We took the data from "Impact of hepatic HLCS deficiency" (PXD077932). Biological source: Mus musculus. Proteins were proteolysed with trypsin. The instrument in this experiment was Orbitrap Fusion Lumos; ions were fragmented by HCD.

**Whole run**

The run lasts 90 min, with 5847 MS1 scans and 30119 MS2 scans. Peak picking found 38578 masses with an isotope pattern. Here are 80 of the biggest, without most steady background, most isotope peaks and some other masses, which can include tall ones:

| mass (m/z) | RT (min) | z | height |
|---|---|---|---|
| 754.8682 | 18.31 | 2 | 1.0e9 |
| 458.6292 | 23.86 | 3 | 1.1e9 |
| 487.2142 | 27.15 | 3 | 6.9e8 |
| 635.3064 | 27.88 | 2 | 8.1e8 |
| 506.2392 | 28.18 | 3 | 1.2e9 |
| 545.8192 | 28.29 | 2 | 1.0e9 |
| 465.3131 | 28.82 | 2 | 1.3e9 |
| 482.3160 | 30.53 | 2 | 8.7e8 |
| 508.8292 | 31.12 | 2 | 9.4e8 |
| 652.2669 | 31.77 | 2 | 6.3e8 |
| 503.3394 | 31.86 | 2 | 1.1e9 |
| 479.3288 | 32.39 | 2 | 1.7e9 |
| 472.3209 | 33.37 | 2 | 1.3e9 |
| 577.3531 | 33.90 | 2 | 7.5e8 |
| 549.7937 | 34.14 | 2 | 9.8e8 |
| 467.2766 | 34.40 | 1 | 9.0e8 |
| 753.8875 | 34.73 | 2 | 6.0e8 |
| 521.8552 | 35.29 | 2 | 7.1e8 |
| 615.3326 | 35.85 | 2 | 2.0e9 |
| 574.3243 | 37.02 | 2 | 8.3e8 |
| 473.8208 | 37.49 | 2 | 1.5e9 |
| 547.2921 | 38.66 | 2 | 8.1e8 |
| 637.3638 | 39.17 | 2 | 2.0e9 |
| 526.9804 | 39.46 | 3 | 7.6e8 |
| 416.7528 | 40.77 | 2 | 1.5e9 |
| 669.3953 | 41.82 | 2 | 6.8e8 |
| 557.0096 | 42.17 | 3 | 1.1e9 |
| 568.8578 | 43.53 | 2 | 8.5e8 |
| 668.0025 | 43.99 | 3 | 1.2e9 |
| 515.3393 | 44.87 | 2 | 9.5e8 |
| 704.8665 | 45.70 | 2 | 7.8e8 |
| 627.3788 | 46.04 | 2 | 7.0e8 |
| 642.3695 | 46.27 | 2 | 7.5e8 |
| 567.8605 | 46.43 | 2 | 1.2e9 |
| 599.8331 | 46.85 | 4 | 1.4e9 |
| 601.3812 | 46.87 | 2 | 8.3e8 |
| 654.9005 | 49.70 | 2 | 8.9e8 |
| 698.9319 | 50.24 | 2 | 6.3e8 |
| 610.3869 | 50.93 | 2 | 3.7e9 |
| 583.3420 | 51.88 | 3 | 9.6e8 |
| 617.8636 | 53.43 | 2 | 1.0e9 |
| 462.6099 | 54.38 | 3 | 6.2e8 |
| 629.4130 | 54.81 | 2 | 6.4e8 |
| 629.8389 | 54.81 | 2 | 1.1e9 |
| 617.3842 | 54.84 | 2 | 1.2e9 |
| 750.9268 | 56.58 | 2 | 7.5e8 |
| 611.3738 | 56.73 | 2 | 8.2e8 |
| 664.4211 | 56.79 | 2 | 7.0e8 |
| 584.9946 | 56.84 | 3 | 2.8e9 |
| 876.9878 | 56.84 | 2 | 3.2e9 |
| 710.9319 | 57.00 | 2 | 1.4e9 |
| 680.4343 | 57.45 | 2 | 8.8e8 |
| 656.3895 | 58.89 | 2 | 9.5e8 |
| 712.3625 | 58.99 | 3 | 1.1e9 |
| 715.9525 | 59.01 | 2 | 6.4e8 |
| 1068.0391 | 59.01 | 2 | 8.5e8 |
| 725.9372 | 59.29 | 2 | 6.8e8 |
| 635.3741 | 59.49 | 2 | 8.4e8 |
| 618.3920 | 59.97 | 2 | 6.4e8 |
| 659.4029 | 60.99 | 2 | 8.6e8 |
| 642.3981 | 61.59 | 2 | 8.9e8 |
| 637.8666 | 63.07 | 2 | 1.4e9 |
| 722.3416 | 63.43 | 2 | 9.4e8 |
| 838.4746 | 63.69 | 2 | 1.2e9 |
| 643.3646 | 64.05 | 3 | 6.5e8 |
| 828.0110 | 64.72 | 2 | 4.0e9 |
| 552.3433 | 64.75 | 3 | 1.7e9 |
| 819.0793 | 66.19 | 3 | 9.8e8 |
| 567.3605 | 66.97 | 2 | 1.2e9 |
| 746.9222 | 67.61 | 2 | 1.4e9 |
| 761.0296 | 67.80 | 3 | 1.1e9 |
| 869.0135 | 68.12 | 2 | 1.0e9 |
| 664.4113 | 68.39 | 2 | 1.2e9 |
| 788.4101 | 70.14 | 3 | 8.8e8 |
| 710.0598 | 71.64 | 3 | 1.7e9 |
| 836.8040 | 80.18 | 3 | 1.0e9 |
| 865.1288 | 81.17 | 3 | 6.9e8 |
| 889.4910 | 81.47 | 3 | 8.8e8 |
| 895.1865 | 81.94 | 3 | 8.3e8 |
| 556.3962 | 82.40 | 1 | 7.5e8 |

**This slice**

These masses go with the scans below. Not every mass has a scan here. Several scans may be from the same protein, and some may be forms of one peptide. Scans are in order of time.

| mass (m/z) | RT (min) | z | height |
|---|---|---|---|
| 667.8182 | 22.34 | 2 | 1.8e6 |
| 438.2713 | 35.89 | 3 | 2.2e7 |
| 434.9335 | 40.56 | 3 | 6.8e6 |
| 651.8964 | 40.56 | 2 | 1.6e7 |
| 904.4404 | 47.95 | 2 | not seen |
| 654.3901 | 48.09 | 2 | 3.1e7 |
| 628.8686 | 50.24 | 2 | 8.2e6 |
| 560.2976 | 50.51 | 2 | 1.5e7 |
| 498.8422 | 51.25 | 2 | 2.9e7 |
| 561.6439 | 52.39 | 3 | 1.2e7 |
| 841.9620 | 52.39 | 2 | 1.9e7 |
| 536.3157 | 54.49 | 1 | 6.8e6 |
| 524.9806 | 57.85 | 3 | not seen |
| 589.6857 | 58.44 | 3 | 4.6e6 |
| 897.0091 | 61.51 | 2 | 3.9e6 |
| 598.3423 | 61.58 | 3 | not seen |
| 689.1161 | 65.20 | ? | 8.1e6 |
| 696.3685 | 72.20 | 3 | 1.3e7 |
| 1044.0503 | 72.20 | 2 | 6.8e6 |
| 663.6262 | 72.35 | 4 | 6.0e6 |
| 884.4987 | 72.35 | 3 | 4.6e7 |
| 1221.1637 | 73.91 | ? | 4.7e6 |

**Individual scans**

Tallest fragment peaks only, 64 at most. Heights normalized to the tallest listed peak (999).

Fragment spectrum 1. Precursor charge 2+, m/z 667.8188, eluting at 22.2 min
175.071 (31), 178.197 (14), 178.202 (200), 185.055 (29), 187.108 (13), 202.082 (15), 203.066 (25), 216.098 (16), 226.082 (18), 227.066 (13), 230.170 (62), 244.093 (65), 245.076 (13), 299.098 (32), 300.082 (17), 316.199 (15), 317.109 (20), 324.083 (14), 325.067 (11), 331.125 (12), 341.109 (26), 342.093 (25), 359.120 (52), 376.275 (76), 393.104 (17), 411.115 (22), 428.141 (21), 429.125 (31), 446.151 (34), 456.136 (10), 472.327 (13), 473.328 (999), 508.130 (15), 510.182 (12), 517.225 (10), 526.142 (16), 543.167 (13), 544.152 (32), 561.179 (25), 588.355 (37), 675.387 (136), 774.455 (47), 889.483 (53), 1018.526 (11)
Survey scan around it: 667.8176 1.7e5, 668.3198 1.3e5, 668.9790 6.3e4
Match: DSNEDVSDPK(tmt) (confidence 99%)
Protein: von Willebrand factor A domain-containing protein 8 (Vwa8, Q8CC88)
Interpreted peaks: 473.328 -> y2 | 675.387 -> y4 | 376.275 -> y1 | 244.093 -> NE internal | 230.170 -> intact tag | 889.483 -> y6 | 359.120 -> NED internal | 774.455 -> y5 | 588.355 -> y3 | 446.151 -> b4 | 299.098 -> b3-H2O | 544.152 -> b5-NH3 | 429.125 -> b4-NH3 | 175.071 -> a2 | 185.055 -> b2-H2O | 341.109 -> NED-H2O internal | 561.179 -> b5 | 203.066 -> b2 | 428.141 -> b4-H2O | 317.109 -> b3 | 226.082 -> NE-H2O internal | 300.082 -> b3-NH3 | 216.098 -> NE-CO internal | 202.082 -> SN internal | 187.108 -> VS internal | 227.066 -> ED-H2O internal | 245.076 -> ED internal | 543.167 -> b5-H2O | 331.125 -> SNE internal | 1018.526 -> y7

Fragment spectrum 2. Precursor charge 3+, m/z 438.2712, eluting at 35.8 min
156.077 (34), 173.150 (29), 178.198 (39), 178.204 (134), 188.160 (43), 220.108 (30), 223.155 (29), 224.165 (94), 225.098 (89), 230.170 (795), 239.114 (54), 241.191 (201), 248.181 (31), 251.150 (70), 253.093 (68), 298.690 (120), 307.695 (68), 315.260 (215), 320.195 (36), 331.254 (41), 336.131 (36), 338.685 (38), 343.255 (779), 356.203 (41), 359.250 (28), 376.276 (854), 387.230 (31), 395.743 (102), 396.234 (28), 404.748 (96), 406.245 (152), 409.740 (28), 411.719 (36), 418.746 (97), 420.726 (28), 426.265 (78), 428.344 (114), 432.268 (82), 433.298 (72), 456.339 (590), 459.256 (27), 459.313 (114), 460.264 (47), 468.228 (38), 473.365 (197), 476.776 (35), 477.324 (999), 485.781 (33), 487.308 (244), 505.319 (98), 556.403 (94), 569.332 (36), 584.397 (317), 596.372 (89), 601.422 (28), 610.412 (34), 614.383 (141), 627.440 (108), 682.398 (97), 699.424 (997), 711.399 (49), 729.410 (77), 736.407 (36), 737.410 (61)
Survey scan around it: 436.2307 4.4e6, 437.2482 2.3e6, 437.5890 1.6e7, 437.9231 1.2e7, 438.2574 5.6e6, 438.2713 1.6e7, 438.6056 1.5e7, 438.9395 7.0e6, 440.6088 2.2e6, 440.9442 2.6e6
Match: (tmt)-LLQDHTK(tmt) (confidence 99%)
Protein: von Willebrand factor A domain-containing protein 8 (Vwa8, Q8CC88)
Interpreted peaks: 477.324 -> y2 | 699.424 -> b4 | 376.276 -> y1 | 230.170 -> intact tag | 343.255 -> b1 | 456.339 -> b2 | 584.397 -> b3 | 315.260 -> a1 | 614.383 -> y3 | 298.690 -> y3-H2O^2+ | 459.313 -> y2-H2O | 428.344 -> a2 | 418.746 -> b5^2+ | 682.398 -> b4-NH3 | 556.403 -> a3 | 225.098 -> DH-CO internal | 596.372 -> y3-H2O | 432.268 -> p-H2O^3+ | 729.410 -> y4 | 253.093 -> DH internal | 307.695 -> y3^2+ | 239.114 -> HT internal | 711.399 -> y4-H2O | 460.264 -> b6-H2O^2+ | 356.203 -> y4-H2O^2+ | 476.776 -> y6-H2O^2+ | 485.781 -> y6^2+ | 359.250 -> y1-NH3 | 420.726 -> y5-NH3^2+ | 409.740 -> b5-H2O^2+

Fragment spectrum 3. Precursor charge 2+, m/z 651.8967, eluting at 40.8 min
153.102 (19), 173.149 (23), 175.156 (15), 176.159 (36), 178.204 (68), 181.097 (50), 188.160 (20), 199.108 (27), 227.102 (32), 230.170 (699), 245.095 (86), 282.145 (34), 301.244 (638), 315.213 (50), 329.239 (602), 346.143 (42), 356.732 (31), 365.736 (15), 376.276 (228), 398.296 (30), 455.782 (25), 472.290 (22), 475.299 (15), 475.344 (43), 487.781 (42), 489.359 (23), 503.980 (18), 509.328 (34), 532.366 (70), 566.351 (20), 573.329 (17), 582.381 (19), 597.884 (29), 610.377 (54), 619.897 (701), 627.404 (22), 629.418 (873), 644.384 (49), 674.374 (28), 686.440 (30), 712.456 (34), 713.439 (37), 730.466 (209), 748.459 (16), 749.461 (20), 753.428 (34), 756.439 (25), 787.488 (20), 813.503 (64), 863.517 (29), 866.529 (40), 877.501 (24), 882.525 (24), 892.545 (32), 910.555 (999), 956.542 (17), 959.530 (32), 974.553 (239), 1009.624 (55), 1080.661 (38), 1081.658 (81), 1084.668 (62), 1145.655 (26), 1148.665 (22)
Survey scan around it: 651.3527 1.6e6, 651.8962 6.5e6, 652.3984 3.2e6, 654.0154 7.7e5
Match: (tmt)-VPM(ox)TPGVK(tmt) (confidence 99%)
Protein: Sarcoplasmic/endoplasmic reticulum calcium ATPase 2 (Atp2a2, O55143)
Interpreted peaks: 910.555 -> y7-CH4SO | 629.418 -> y4 | 619.897 -> p-CH4SO^2+ | 230.170 -> intact tag | 301.244 -> a1 | 329.239 -> b1 | 974.553 -> y7 | 376.276 -> y1 | 730.466 -> y5 | 245.095 -> PM(ox) internal | 532.366 -> y3 | 813.503 -> y6-CH4SO | 610.377 -> b4-CH4SO | 181.097 -> TP-H2O internal | 315.213 -> y4^2+ | 475.344 -> y2 | 487.781 -> y7^2+ | 346.143 -> PM(ox)T internal | 713.439 -> y5-NH3 | 712.456 -> y5-H2O | 509.328 -> b3-CH4SO | 356.732 -> y5-H2O^2+ | 398.296 -> a2 | 863.517 -> b7-CH4SO | 674.374 -> b4 | 199.108 -> TP internal | 455.782 -> y7-CH4SO^2+ | 877.501 -> y6 | 956.542 -> y7-H2O | 573.329 -> b3 | 365.736 -> y5^2+

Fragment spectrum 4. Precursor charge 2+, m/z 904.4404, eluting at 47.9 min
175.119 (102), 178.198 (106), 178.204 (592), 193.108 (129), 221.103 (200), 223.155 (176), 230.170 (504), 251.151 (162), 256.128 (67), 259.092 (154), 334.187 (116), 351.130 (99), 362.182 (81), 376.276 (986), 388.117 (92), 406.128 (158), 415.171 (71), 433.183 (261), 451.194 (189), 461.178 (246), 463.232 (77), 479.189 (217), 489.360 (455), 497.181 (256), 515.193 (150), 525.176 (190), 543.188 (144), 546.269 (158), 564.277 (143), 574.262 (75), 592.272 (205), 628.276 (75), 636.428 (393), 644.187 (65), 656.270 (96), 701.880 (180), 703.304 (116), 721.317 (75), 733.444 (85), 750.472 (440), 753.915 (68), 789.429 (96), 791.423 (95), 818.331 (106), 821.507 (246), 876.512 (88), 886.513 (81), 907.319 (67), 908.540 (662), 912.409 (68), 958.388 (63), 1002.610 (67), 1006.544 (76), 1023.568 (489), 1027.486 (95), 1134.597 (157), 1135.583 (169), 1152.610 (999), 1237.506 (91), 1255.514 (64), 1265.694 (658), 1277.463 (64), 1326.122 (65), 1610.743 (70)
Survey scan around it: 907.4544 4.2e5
Match: EEM(ox)HLEDSANFIK(tmt) (confidence 99%)
Protein: Sarcoplasmic/endoplasmic reticulum calcium ATPase 2 (Atp2a2, O55143)
Interpreted peaks: 1152.610 -> y8 | 376.276 -> y1 | 908.540 -> y6 | 1265.694 -> y9 | 230.170 -> intact tag | 1023.568 -> y7 | 489.360 -> y2 | 750.472 -> y4 | 636.428 -> y3 | 821.507 -> y5 | 479.189 -> b4-CH4SO | 592.272 -> b5-CH4SO | 525.176 -> b4-H2O | 701.880 -> y10^2+ | 223.155 -> HL-CO internal | 1135.583 -> y8-NH3 | 251.151 -> HL internal | 406.128 -> b3 | 1134.597 -> y8-H2O | 259.092 -> b2 | 515.193 -> a4 | 543.188 -> b4 | 656.270 -> b5 | 388.117 -> b3-H2O | 733.444 -> y4-NH3 | 1006.544 -> y7-NH3 | 721.317 -> b6-CH4SO | 628.276 -> a5

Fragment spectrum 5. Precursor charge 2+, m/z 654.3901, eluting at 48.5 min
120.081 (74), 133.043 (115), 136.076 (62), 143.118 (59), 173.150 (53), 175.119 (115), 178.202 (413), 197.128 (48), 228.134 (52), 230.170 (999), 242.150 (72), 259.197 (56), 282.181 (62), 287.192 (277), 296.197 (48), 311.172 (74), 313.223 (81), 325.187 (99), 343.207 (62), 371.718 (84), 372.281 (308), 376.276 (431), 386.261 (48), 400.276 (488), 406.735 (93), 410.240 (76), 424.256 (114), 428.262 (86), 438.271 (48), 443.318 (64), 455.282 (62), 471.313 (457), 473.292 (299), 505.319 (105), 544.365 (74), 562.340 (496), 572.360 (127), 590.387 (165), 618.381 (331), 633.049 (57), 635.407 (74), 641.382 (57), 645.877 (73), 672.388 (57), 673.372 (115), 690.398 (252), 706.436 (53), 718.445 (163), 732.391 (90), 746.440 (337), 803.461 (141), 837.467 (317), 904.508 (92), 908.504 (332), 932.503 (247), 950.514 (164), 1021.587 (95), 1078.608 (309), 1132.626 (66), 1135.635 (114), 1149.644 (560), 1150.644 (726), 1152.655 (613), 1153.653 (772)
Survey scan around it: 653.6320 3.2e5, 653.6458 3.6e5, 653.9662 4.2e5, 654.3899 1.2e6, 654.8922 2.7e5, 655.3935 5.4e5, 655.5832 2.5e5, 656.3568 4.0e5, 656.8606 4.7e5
Match: no confident match

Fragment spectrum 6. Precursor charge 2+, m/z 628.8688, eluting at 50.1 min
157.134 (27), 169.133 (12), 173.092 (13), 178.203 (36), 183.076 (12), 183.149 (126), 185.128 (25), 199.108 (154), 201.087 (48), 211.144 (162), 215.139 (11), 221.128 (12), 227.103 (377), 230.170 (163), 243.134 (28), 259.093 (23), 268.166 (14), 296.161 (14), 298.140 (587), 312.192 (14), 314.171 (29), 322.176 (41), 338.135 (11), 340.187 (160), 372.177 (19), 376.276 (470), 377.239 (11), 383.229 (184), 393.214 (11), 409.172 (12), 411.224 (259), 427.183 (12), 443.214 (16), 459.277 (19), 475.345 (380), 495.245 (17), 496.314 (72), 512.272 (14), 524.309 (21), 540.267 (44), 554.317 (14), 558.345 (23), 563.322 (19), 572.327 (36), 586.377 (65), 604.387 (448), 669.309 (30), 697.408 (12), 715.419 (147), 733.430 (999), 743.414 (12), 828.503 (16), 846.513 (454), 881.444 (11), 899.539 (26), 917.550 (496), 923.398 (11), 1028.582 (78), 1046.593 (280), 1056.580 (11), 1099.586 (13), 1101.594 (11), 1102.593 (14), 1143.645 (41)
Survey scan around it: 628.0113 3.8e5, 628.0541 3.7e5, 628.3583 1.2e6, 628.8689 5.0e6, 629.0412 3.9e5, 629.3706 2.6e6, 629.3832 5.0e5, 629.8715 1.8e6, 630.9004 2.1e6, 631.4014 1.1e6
Match: LPEAIEEVK(tmt) (confidence 99%)
Protein: Glyoxylate reductase/hydroxypyruvate reductase (Grhpr, Q91Z53)
Interpreted peaks: 733.430 -> y4 | 298.140 -> PEA internal | 917.550 -> y6 | 376.276 -> y1 | 846.513 -> y5 | 604.387 -> y3 | 475.345 -> y2 | 227.103 -> PE internal | 1046.593 -> y7 | 411.224 -> b4 | 383.229 -> a4 | 230.170 -> intact tag | 211.144 -> b2 | 340.187 -> b3 | 199.108 -> PE-CO internal | 715.419 -> y4-H2O | 183.149 -> a2 | 1028.582 -> y7-H2O | 496.314 -> a5 | 586.377 -> y3-H2O | 201.087 -> EA internal | 540.267 -> PEAIE internal | 1143.645 -> y8 | 322.176 -> b3-H2O | 572.327 -> y8^2+ | 669.309 -> PEAIEE internal | 314.171 -> EAI internal | 243.134 -> IE internal | 157.134 -> AI-CO internal | 899.539 -> y6-H2O | 185.128 -> AI internal | 259.093 -> EE internal | 524.309 -> b5 | 372.177 -> IEE internal | 459.277 -> y6^2+ | 563.322 -> y8-H2O^2+ | 443.214 -> EAIE internal | 828.503 -> y5-H2O | 296.161 -> EAI-H2O internal | 312.192 -> a3 | 173.092 -> EA-CO internal | 183.076 -> EA-H2O internal | 215.139 -> IE-CO internal | 393.214 -> b4-H2O

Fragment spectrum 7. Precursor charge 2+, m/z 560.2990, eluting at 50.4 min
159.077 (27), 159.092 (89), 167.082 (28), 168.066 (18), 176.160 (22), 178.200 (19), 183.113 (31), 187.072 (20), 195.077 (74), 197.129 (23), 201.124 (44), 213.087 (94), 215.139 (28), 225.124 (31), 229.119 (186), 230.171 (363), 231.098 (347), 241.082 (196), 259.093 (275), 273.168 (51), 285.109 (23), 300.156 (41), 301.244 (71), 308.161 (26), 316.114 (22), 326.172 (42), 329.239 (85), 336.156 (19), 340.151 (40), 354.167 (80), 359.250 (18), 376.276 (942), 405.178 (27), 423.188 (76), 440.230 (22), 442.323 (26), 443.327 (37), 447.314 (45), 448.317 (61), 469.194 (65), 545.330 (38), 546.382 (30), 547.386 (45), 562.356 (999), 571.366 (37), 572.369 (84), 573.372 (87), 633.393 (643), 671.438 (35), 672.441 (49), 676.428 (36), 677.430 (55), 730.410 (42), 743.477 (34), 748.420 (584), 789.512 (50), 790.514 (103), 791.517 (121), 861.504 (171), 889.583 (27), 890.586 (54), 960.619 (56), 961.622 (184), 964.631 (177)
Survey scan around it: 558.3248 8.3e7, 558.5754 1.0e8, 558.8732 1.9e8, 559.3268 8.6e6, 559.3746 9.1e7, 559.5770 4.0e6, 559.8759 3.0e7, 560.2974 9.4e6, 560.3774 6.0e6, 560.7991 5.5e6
Match: EELDAWK(tmt) (confidence 99%)
Protein: von Willebrand factor A domain-containing protein 8 (Vwa8, Q8CC88)
Interpreted peaks: 562.356 -> y2 | 376.276 -> y1 | 633.393 -> y3 | 748.420 -> y4 | 230.171 -> intact tag | 231.098 -> a2 | 259.093 -> b2 | 241.082 -> b2-H2O | 229.119 -> LD internal | 861.504 -> y5 | 159.092 -> W immonium | 354.167 -> b3-H2O | 469.194 -> b4-H2O | 201.124 -> LD-CO internal | 730.410 -> y4-H2O | 300.156 -> LDA internal | 545.330 -> y2-NH3 | 159.077 -> DA-CO internal | 187.072 -> DA internal | 359.250 -> y1-NH3

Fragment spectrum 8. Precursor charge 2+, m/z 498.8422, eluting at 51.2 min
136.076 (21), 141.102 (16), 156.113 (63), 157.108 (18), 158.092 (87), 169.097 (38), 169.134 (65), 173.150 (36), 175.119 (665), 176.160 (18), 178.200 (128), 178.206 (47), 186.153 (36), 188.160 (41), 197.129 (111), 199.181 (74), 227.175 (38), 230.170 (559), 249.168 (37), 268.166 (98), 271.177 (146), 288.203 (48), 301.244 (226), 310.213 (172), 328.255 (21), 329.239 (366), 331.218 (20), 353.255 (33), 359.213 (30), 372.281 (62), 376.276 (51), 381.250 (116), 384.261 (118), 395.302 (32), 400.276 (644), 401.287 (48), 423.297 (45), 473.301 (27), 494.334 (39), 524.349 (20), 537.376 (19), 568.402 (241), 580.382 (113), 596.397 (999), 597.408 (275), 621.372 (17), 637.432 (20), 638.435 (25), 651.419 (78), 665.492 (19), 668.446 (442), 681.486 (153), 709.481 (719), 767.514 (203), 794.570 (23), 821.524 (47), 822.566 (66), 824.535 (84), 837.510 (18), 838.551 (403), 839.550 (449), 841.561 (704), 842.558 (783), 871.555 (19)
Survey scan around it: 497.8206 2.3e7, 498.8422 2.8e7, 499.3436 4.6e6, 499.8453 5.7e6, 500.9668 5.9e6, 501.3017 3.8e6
Match: (tmt)-VAPVLIR (confidence 60%); something else (confidence 40%)
Protein: Glycylpeptide N-tetradecanoyltransferase 1 (Nmt1, O70310) (or a close relative), if the peptide is right
Interpreted peaks: 596.397 -> b4 | 709.481 -> b5 | 175.119 -> y1 | 400.276 -> b2 | 230.170 -> intact tag | 668.446 -> y6 | 329.239 -> b1 | 597.408 -> y5 | 568.402 -> a4 | 301.244 -> a1 | 310.213 -> PVL internal | 681.486 -> a5 | 271.177 -> y2-NH3 | 384.261 -> y3-NH3 | 381.250 -> APVL internal | 580.382 -> y5-NH3 | 197.129 -> PV internal | 268.166 -> APV internal | 158.092 -> y1-NH3 | 651.419 -> y6-NH3 | 199.181 -> LI-CO internal | 822.566 -> b6 | 169.134 -> PV-CO internal | 372.281 -> a2 | 288.203 -> y2 | 401.287 -> y3 | 423.297 -> PVLI internal | 227.175 -> LI internal | 169.097 -> AP internal | 794.570 -> a6 | 157.108 -> y1-H2O | 141.102 -> AP-CO internal

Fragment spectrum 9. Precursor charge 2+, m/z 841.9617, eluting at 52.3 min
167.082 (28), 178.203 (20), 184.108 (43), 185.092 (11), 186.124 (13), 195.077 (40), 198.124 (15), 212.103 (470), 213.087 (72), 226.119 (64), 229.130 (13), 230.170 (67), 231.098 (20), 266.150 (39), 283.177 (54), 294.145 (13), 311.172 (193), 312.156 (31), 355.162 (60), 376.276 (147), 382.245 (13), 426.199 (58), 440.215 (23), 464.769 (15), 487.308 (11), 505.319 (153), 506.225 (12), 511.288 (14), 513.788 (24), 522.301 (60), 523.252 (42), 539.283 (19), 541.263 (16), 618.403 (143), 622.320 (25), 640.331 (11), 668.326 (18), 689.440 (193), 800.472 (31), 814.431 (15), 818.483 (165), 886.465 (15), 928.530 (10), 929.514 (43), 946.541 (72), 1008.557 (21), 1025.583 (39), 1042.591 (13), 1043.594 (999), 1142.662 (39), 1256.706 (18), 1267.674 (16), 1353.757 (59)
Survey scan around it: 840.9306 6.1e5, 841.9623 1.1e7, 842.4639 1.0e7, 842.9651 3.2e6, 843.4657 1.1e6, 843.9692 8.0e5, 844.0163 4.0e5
Match: ETVPNVPQEALEK(tmt) (confidence 99%)
Protein: von Willebrand factor A domain-containing protein 8 (Vwa8, Q8CC88)
Interpreted peaks: 1043.594 -> y7 | 212.103 -> PN internal | 311.172 -> VPN internal | 689.440 -> y4 | 818.483 -> y5 | 505.319 -> y2 | 376.276 -> y1 | 618.403 -> y3 | 213.087 -> b2-H2O | 946.541 -> y6 | 230.170 -> intact tag | 226.119 -> PQ internal | 522.301 -> y7^2+ | 355.162 -> PQE internal | 1353.757 -> y10 | 426.199 -> PQEA internal | 929.514 -> y6-NH3 | 184.108 -> PN-CO internal | 523.252 -> b5-H2O | 1142.662 -> y8 | 1025.583 -> y7-H2O | 800.472 -> y5-H2O | 312.156 -> b3-H2O | 622.320 -> b6-H2O | 513.788 -> y7-NH3^2+ | 231.098 -> b2 | 539.283 -> PQEAL internal | 1256.706 -> y9 | 668.326 -> PQEALE internal | 541.263 -> b5 | 198.124 -> PQ-CO internal | 464.769 -> y6-H2O^2+ | 487.308 -> y2-H2O | 640.331 -> b6 | 928.530 -> y6-H2O

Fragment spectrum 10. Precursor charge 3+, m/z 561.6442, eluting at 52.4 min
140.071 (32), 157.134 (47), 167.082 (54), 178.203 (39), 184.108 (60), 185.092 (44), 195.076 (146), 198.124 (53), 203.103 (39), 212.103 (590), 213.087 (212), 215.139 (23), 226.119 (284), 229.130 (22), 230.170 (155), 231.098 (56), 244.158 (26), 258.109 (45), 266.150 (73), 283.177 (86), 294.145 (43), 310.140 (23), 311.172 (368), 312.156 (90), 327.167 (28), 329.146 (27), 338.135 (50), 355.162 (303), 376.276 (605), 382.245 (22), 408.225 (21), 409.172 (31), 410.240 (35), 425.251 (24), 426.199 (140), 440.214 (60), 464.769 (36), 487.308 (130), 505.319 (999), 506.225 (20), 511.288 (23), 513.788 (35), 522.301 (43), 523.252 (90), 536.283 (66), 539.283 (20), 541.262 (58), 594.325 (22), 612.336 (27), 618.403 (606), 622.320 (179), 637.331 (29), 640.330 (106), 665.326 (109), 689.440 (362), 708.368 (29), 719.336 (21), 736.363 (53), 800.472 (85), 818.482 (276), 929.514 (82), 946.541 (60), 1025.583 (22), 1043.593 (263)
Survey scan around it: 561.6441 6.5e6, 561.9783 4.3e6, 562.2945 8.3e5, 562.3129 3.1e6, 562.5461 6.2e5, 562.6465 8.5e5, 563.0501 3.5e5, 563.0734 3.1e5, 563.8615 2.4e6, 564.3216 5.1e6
Same neutral mass as scan 9, at another charge and at about the same time. Shared peaks include that scan's y1, y2, y3, y4, y5, y6, y7 and y7^2+.
Match: ETVPNVPQEALEK(tmt) (confidence 99%)
Protein: von Willebrand factor A domain-containing protein 8 (Vwa8, Q8CC88)
Interpreted peaks: 505.319 -> y2 | 618.403 -> y3 | 376.276 -> y1 | 212.103 -> PN internal | 311.172 -> VPN internal | 689.440 -> y4 | 355.162 -> PQE internal | 226.119 -> PQ internal | 818.482 -> y5 | 1043.593 -> y7 | 213.087 -> b2-H2O | 622.320 -> b6-H2O | 230.170 -> intact tag | 426.199 -> PQEA internal | 487.308 -> y2-H2O | 665.326 -> PNVPQE internal | 640.330 -> b6 | 523.252 -> b5-H2O | 312.156 -> b3-H2O | 800.472 -> y5-H2O | 929.514 -> y6-NH3 | 536.283 -> PNVPQ internal | 946.541 -> y6 | 184.108 -> PN-CO internal | 541.262 -> b5 | 231.098 -> b2 | 198.124 -> PQ-CO internal | 258.109 -> QE internal | 522.301 -> y7^2+ | 203.103 -> a2 | 464.769 -> y6-H2O^2+ | 410.240 -> VPNV internal | 513.788 -> y7-NH3^2+ | 329.146 -> QEA internal | 612.336 -> a6 | 244.158 -> y2-H2O^2+ | 1025.583 -> y7-H2O | 408.225 -> PNVP internal | 539.283 -> PQEAL internal

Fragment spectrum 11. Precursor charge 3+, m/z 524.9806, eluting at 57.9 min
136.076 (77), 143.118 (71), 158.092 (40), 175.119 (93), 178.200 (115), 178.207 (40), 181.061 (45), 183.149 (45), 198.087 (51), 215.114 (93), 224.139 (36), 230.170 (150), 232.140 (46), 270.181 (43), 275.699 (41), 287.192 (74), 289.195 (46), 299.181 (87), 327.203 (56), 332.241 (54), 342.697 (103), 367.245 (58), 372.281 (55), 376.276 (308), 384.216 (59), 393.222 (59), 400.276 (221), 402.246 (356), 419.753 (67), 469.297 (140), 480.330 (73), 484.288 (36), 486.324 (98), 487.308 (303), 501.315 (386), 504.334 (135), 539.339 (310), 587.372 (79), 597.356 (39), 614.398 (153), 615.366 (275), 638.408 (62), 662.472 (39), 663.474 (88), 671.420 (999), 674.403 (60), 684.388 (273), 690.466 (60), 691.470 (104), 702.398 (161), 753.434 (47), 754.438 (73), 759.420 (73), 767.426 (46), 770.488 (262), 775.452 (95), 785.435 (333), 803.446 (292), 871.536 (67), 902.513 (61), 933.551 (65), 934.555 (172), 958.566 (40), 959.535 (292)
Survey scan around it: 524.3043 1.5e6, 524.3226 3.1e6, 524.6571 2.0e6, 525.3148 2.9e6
Match: (tmt)-GLSQSTVGIVGLGR (confidence 99%)
Protein: Glyoxylate reductase/hydroxypyruvate reductase (Grhpr, Q91Z53)
Interpreted peaks: 671.420 -> y7 | 501.315 -> y5 | 402.246 -> y4 | 785.435 -> b6-H2O | 487.308 -> b3 | 803.446 -> b6 | 959.535 -> b8 | 615.366 -> b4 | 684.388 -> b5-H2O | 770.488 -> y8 | 400.276 -> b2 | 702.398 -> b5 | 614.398 -> y6 | 230.170 -> intact tag | 469.297 -> b3-H2O | 775.452 -> a6 | 175.119 -> y1 | 215.114 -> y2-NH3 | 587.372 -> a4 | 287.192 -> b1 | 871.536 -> y9 | 902.513 -> b7 | 674.403 -> a5 | 327.203 -> GIVG internal | 372.281 -> a2 | 232.140 -> y2 | 270.181 -> VGI internal | 158.092 -> y1-NH3 | 958.566 -> y10 | 597.356 -> b4-H2O | 484.288 -> y5-NH3

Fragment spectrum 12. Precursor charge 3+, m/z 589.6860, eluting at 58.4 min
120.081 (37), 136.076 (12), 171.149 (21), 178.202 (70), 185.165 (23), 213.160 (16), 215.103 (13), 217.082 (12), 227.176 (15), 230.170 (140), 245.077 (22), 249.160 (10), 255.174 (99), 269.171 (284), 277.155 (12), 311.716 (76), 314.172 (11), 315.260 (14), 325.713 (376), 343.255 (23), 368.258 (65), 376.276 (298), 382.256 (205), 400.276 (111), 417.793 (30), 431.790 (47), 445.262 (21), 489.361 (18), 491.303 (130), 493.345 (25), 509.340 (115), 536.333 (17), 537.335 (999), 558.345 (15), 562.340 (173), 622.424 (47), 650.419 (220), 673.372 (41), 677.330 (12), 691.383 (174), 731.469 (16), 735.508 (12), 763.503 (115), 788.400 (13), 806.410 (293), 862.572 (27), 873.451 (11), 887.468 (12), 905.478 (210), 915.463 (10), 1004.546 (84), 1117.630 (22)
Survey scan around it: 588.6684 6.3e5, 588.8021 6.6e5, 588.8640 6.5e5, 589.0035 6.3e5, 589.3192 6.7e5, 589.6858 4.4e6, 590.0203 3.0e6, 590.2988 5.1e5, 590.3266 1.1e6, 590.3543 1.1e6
Match: (tmt)-LGHILVVDEADK(tmt) (confidence 99%)
Protein: von Willebrand factor A domain-containing protein 8 (Vwa8, Q8CC88)
Interpreted peaks: 537.335 -> b3 | 325.713 -> b4^2+ | 376.276 -> y1 | 806.410 -> y5 | 269.171 -> b3^2+ | 650.419 -> b4 | 905.478 -> y6 | 382.256 -> b5^2+ | 691.383 -> y4 | 562.340 -> y3 | 230.170 -> intact tag | 491.303 -> y2 | 763.503 -> b5 | 509.340 -> a3 | 400.276 -> b2 | 1004.546 -> y7 | 431.790 -> b6^2+ | 622.424 -> a4 | 673.372 -> y4-H2O | 862.572 -> b6 | 343.255 -> b1 | 185.165 -> LV-CO internal | 1117.630 -> y8 | 245.077 -> DE internal | 213.160 -> LV internal | 227.176 -> IL internal | 315.260 -> a1 | 788.400 -> y5-H2O | 215.103 -> VD internal | 887.468 -> y6-H2O | 217.082 -> DE-CO internal | 735.508 -> a5 | 314.172 -> VVD internal

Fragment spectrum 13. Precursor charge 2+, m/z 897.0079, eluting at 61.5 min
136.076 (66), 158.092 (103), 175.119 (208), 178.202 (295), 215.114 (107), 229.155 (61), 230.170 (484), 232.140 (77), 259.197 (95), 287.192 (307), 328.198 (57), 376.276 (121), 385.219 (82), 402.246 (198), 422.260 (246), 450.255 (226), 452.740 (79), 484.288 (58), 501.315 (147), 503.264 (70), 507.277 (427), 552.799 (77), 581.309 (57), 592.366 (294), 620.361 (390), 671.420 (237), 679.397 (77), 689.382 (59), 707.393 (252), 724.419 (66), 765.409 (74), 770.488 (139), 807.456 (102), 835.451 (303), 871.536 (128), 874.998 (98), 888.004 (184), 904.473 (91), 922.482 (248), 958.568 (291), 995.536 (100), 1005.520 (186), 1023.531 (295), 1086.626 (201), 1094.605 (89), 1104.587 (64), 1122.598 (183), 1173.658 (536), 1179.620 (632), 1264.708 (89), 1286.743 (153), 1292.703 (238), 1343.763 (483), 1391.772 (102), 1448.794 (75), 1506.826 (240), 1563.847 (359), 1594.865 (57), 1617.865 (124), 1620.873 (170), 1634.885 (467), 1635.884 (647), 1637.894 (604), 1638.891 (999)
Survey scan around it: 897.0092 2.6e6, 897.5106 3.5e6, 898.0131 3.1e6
Relative to scan 11, the neutral mass is about 220.08 Da heavier. The peaks in common include that scan's y1, y2, y4, y5, y7, y8, y9 and y10. Shifted by that mass: that scan's b2 to 620.361 (b4 here), b3 to 707.393 (b5 here), b4 to 835.451 (b6 here), b5 to 922.482 (b7 here), b6 to 1023.531 (b8 here).
Match: (tmt)-GYGLSQSTVGIVGLGR (confidence 99%)
Protein: Glyoxylate reductase/hydroxypyruvate reductase (Grhpr, Q91Z53)
Interpreted peaks: 1179.620 -> b10 | 1173.658 -> y12 | 230.170 -> intact tag | 1343.763 -> y14 | 507.277 -> b3 | 620.361 -> b4 | 287.192 -> b1 | 835.451 -> b6 | 1023.531 -> b8 | 592.366 -> a4 | 958.568 -> y10 | 707.393 -> b5 | 922.482 -> b7 | 422.260 -> a2 | 1506.826 -> y15 | 1292.703 -> b11 | 671.420 -> y7 | 450.255 -> b2 | 175.119 -> y1 | 1086.626 -> y11 | 402.246 -> y4 | 1005.520 -> b8-H2O | 888.004 -> p-H2O^2+ | 1122.598 -> b9 | 1286.743 -> y13 | 501.315 -> y5 | 770.488 -> y8 | 871.536 -> y9 | 215.114 -> y2-NH3 | 158.092 -> y1-NH3 | 807.456 -> a6 | 1391.772 -> b12 | 995.536 -> a8 | 259.197 -> a1 | 904.473 -> b7-H2O | 1094.605 -> a9 | 1264.708 -> a11 | 385.219 -> y4-NH3 | 679.397 -> a5 | 232.140 -> y2 | 1448.794 -> b13 | 136.076 -> Y immonium | 1104.587 -> b9-H2O | 689.382 -> b5-H2O | 484.288 -> y5-NH3 | 328.198 -> y3-NH3

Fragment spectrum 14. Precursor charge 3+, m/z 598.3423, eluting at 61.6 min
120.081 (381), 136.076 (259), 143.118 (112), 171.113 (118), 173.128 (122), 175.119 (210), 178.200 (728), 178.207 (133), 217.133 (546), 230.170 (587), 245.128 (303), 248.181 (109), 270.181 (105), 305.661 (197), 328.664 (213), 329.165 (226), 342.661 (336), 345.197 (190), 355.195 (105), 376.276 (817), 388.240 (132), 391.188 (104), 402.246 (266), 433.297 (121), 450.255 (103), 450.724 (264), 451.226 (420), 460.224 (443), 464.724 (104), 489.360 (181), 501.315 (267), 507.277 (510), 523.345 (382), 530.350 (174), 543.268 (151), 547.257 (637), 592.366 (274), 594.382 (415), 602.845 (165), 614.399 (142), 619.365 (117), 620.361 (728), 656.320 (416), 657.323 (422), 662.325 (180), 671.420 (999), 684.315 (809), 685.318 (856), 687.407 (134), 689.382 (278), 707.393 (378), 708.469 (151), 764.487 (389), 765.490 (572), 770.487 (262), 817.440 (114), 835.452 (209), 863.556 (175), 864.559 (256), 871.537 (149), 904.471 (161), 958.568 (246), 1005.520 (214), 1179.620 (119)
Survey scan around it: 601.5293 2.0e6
Same neutral mass as scan 13, in a different charge state and at about the same time. Recurring here: scan 13's b10, y1, y4, y5, y7, y8, y9 and y10.
Match: (tmt)-GYGLSQSTVGIVGLGR (confidence 99%)
Protein: Glyoxylate reductase/hydroxypyruvate reductase (Grhpr, Q91Z53)
Interpreted peaks: 671.420 -> y7 | 620.361 -> b4 | 230.170 -> intact tag | 507.277 -> b3 | 707.393 -> b5 | 689.382 -> b5-H2O | 592.366 -> a4 | 501.315 -> y5 | 402.246 -> y4 | 770.487 -> y8 | 136.076 -> Y immonium | 958.568 -> y10 | 1005.520 -> b8-H2O | 175.119 -> y1 | 835.452 -> b6 | 904.471 -> b7-H2O | 871.537 -> y9 | 614.399 -> y6 | 1179.620 -> b10 | 817.440 -> b6-H2O | 270.181 -> VGI internal | 450.255 -> b2

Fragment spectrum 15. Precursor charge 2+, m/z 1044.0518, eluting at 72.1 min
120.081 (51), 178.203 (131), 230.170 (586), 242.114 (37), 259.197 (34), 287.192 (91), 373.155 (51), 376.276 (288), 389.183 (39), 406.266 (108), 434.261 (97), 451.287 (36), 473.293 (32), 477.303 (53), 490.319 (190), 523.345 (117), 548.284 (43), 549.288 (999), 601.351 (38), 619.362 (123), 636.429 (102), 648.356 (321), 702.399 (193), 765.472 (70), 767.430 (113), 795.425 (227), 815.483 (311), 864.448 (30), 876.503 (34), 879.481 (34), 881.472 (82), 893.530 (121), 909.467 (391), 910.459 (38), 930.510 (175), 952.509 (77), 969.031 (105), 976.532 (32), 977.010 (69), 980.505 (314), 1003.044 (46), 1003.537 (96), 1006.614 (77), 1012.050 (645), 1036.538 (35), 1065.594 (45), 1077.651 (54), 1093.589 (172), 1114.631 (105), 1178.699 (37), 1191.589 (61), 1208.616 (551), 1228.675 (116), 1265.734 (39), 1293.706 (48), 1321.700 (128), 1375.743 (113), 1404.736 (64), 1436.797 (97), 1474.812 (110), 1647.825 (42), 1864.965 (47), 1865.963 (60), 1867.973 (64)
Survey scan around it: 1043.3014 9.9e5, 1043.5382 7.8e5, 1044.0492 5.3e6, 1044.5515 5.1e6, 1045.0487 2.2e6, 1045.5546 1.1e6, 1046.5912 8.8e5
Match: (tmt)-GFDVFNALDLM(ox)ENK(tmt) (confidence 99%)
Protein: Glycylpeptide N-tetradecanoyltransferase 1 (Nmt1, O70310) (or a close relative)
Interpreted peaks: 549.288 -> b3 | 1012.050 -> p-CH4SO^2+ | 230.170 -> intact tag | 1208.616 -> b9 | 909.467 -> b6 | 648.356 -> b4 | 980.505 -> b7 | 815.483 -> y5-CH4SO | 376.276 -> y1 | 795.425 -> b5 | 702.399 -> y4-CH4SO | 490.319 -> y2 | 930.510 -> y6-CH4SO | 1093.589 -> b8 | 1321.700 -> b10 | 619.362 -> y3 | 1228.675 -> y9-CH4SO | 1375.743 -> y10-CH4SO | 767.430 -> a5 | 1474.812 -> y11-CH4SO | 406.266 -> a2 | 1114.631 -> y8-CH4SO | 434.261 -> b2 | 287.192 -> b1 | 881.472 -> a6 | 952.509 -> a7 | 1404.736 -> b11-CH4SO | 1191.589 -> b9-NH3 | 120.081 -> F immonium | 1293.706 -> a10 | 1065.594 -> a8 | 1647.825 -> b13-CH4SO | 601.351 -> y3-H2O | 259.197 -> a1 | 879.481 -> y5 | 473.293 -> y2-NH3

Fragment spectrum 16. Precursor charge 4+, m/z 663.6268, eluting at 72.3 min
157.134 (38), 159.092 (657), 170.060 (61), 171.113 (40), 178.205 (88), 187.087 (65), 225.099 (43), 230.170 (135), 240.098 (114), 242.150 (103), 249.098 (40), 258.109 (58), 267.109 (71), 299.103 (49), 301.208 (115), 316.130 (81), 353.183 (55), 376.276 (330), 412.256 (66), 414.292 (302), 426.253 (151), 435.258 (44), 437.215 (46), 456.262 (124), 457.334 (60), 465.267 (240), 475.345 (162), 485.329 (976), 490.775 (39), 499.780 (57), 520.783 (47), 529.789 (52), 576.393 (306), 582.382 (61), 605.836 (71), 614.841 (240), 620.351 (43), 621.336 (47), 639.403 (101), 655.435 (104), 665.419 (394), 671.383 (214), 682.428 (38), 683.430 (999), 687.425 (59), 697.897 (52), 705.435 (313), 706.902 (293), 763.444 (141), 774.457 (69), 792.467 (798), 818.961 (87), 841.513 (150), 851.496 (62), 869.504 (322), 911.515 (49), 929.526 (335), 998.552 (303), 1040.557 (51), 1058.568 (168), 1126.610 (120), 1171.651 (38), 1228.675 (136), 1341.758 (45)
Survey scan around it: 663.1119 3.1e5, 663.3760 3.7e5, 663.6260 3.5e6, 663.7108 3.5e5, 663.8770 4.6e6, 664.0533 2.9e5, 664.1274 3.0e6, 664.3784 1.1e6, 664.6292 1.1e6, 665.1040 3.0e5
Match: (tmt)-ALAPTWEQLALGLEHSETVK(tmt) (confidence 99%)
Protein: Thioredoxin domain-containing protein 5 (Txndc5, Q91W90)
Interpreted peaks: 683.430 -> b5 | 485.329 -> b3 | 792.467 -> y5 | 159.092 -> W immonium | 665.419 -> b5-H2O | 929.526 -> y6 | 376.276 -> y1 | 869.504 -> b6 | 705.435 -> y4 | 576.393 -> y3 | 998.552 -> b7 | 414.292 -> b2 | 706.902 -> y11^2+ | 465.267 -> y6^2+ | 614.841 -> y9^2+ | 671.383 -> y10^2+ | 1058.568 -> y7 | 475.345 -> y2 | 841.513 -> a6 | 763.444 -> y12^2+ | 1228.675 -> y9 | 230.170 -> intact tag | 456.262 -> y6-H2O^2+ | 1126.610 -> b8 | 301.208 -> b1 | 240.098 -> EQ-H2O internal | 655.435 -> a5 | 242.150 -> QL internal | 818.961 -> y13-NH3^2+ | 316.130 -> WE internal | 267.109 -> EH internal | 605.836 -> y9-H2O^2+ | 774.457 -> y5-H2O | 851.496 -> b6-H2O | 582.382 -> b4 | 457.334 -> a3 | 687.425 -> y4-H2O | 258.109 -> EQ internal | 697.897 -> y11-H2O^2+ | 529.789 -> y7^2+ | 1040.557 -> y7-H2O | 911.515 -> y6-H2O | 520.783 -> y7-H2O^2+ | 437.215 -> GLEH internal | 1341.758 -> y10 | 225.099 -> HS internal | 249.098 -> EH-H2O internal | 171.113 -> LG internal | 1171.651 -> y8

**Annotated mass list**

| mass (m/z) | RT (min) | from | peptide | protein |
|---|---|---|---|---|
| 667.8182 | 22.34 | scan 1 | DSNEDVSDPK(tmt) | Vwa8 |
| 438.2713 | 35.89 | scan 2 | (tmt)-LLQDHTK(tmt) | Vwa8 |
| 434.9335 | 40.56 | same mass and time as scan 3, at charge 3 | (tmt)-VPM(ox)TPGVK(tmt) | Atp2a2 |
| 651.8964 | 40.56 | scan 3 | (tmt)-VPM(ox)TPGVK(tmt) | Atp2a2 |
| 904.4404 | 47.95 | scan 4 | EEM(ox)HLEDSANFIK(tmt) | Atp2a2 |
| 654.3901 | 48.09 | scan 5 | unassigned | - |
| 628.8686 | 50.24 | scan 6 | LPEAIEEVK(tmt) | Grhpr |
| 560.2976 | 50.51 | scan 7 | EELDAWK(tmt) | Vwa8 |
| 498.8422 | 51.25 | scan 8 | (tmt)-VAPVLIR (uncertain) | Nmt1 (or a close relative), if the peptide is right |
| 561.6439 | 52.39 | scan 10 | ETVPNVPQEALEK(tmt) | Vwa8 |
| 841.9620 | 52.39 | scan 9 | ETVPNVPQEALEK(tmt) | Vwa8 |
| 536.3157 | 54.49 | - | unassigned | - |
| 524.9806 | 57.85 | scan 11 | (tmt)-GLSQSTVGIVGLGR | Grhpr |
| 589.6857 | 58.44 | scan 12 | (tmt)-LGHILVVDEADK(tmt) | Vwa8 |
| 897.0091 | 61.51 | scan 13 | (tmt)-GYGLSQSTVGIVGLGR | Grhpr |
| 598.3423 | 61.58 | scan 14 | (tmt)-GYGLSQSTVGIVGLGR | Grhpr |
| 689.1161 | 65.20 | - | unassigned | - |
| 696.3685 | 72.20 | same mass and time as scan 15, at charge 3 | (tmt)-GFDVFNALDLM(ox)ENK(tmt) | Nmt1 (or a close relative) |
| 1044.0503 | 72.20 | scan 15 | (tmt)-GFDVFNALDLM(ox)ENK(tmt) | Nmt1 (or a close relative) |
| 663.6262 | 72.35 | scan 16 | (tmt)-ALAPTWEQLALGLEHSETVK(tmt) | Txndc5 |
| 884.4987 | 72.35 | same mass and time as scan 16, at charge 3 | (tmt)-ALAPTWEQLALGLEHSETVK(tmt) | Txndc5 |
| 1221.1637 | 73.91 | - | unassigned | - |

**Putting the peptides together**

- Scans 1, 2, 7, 9, 10 and 12: 5 peptides of von Willebrand factor A domain-containing protein 8 (Vwa8, Q8CC88). These scans cover residues 214-227, 621-633, 839-850 and 1543-1552 of its 1905 residues.
- Scans 3 and 4: 2 peptides of Sarcoplasmic/endoplasmic reticulum calcium ATPase 2 (Atp2a2, O55143). These scans cover residues 534-541 and 573-585 of its 1044 residues.
- Scans 6, 11, 13 and 14: 3 peptides of Glyoxylate reductase/hydroxypyruvate reductase (Grhpr, Q91Z53). These scans cover residues 126-134 and 148-163 of its 328 residues.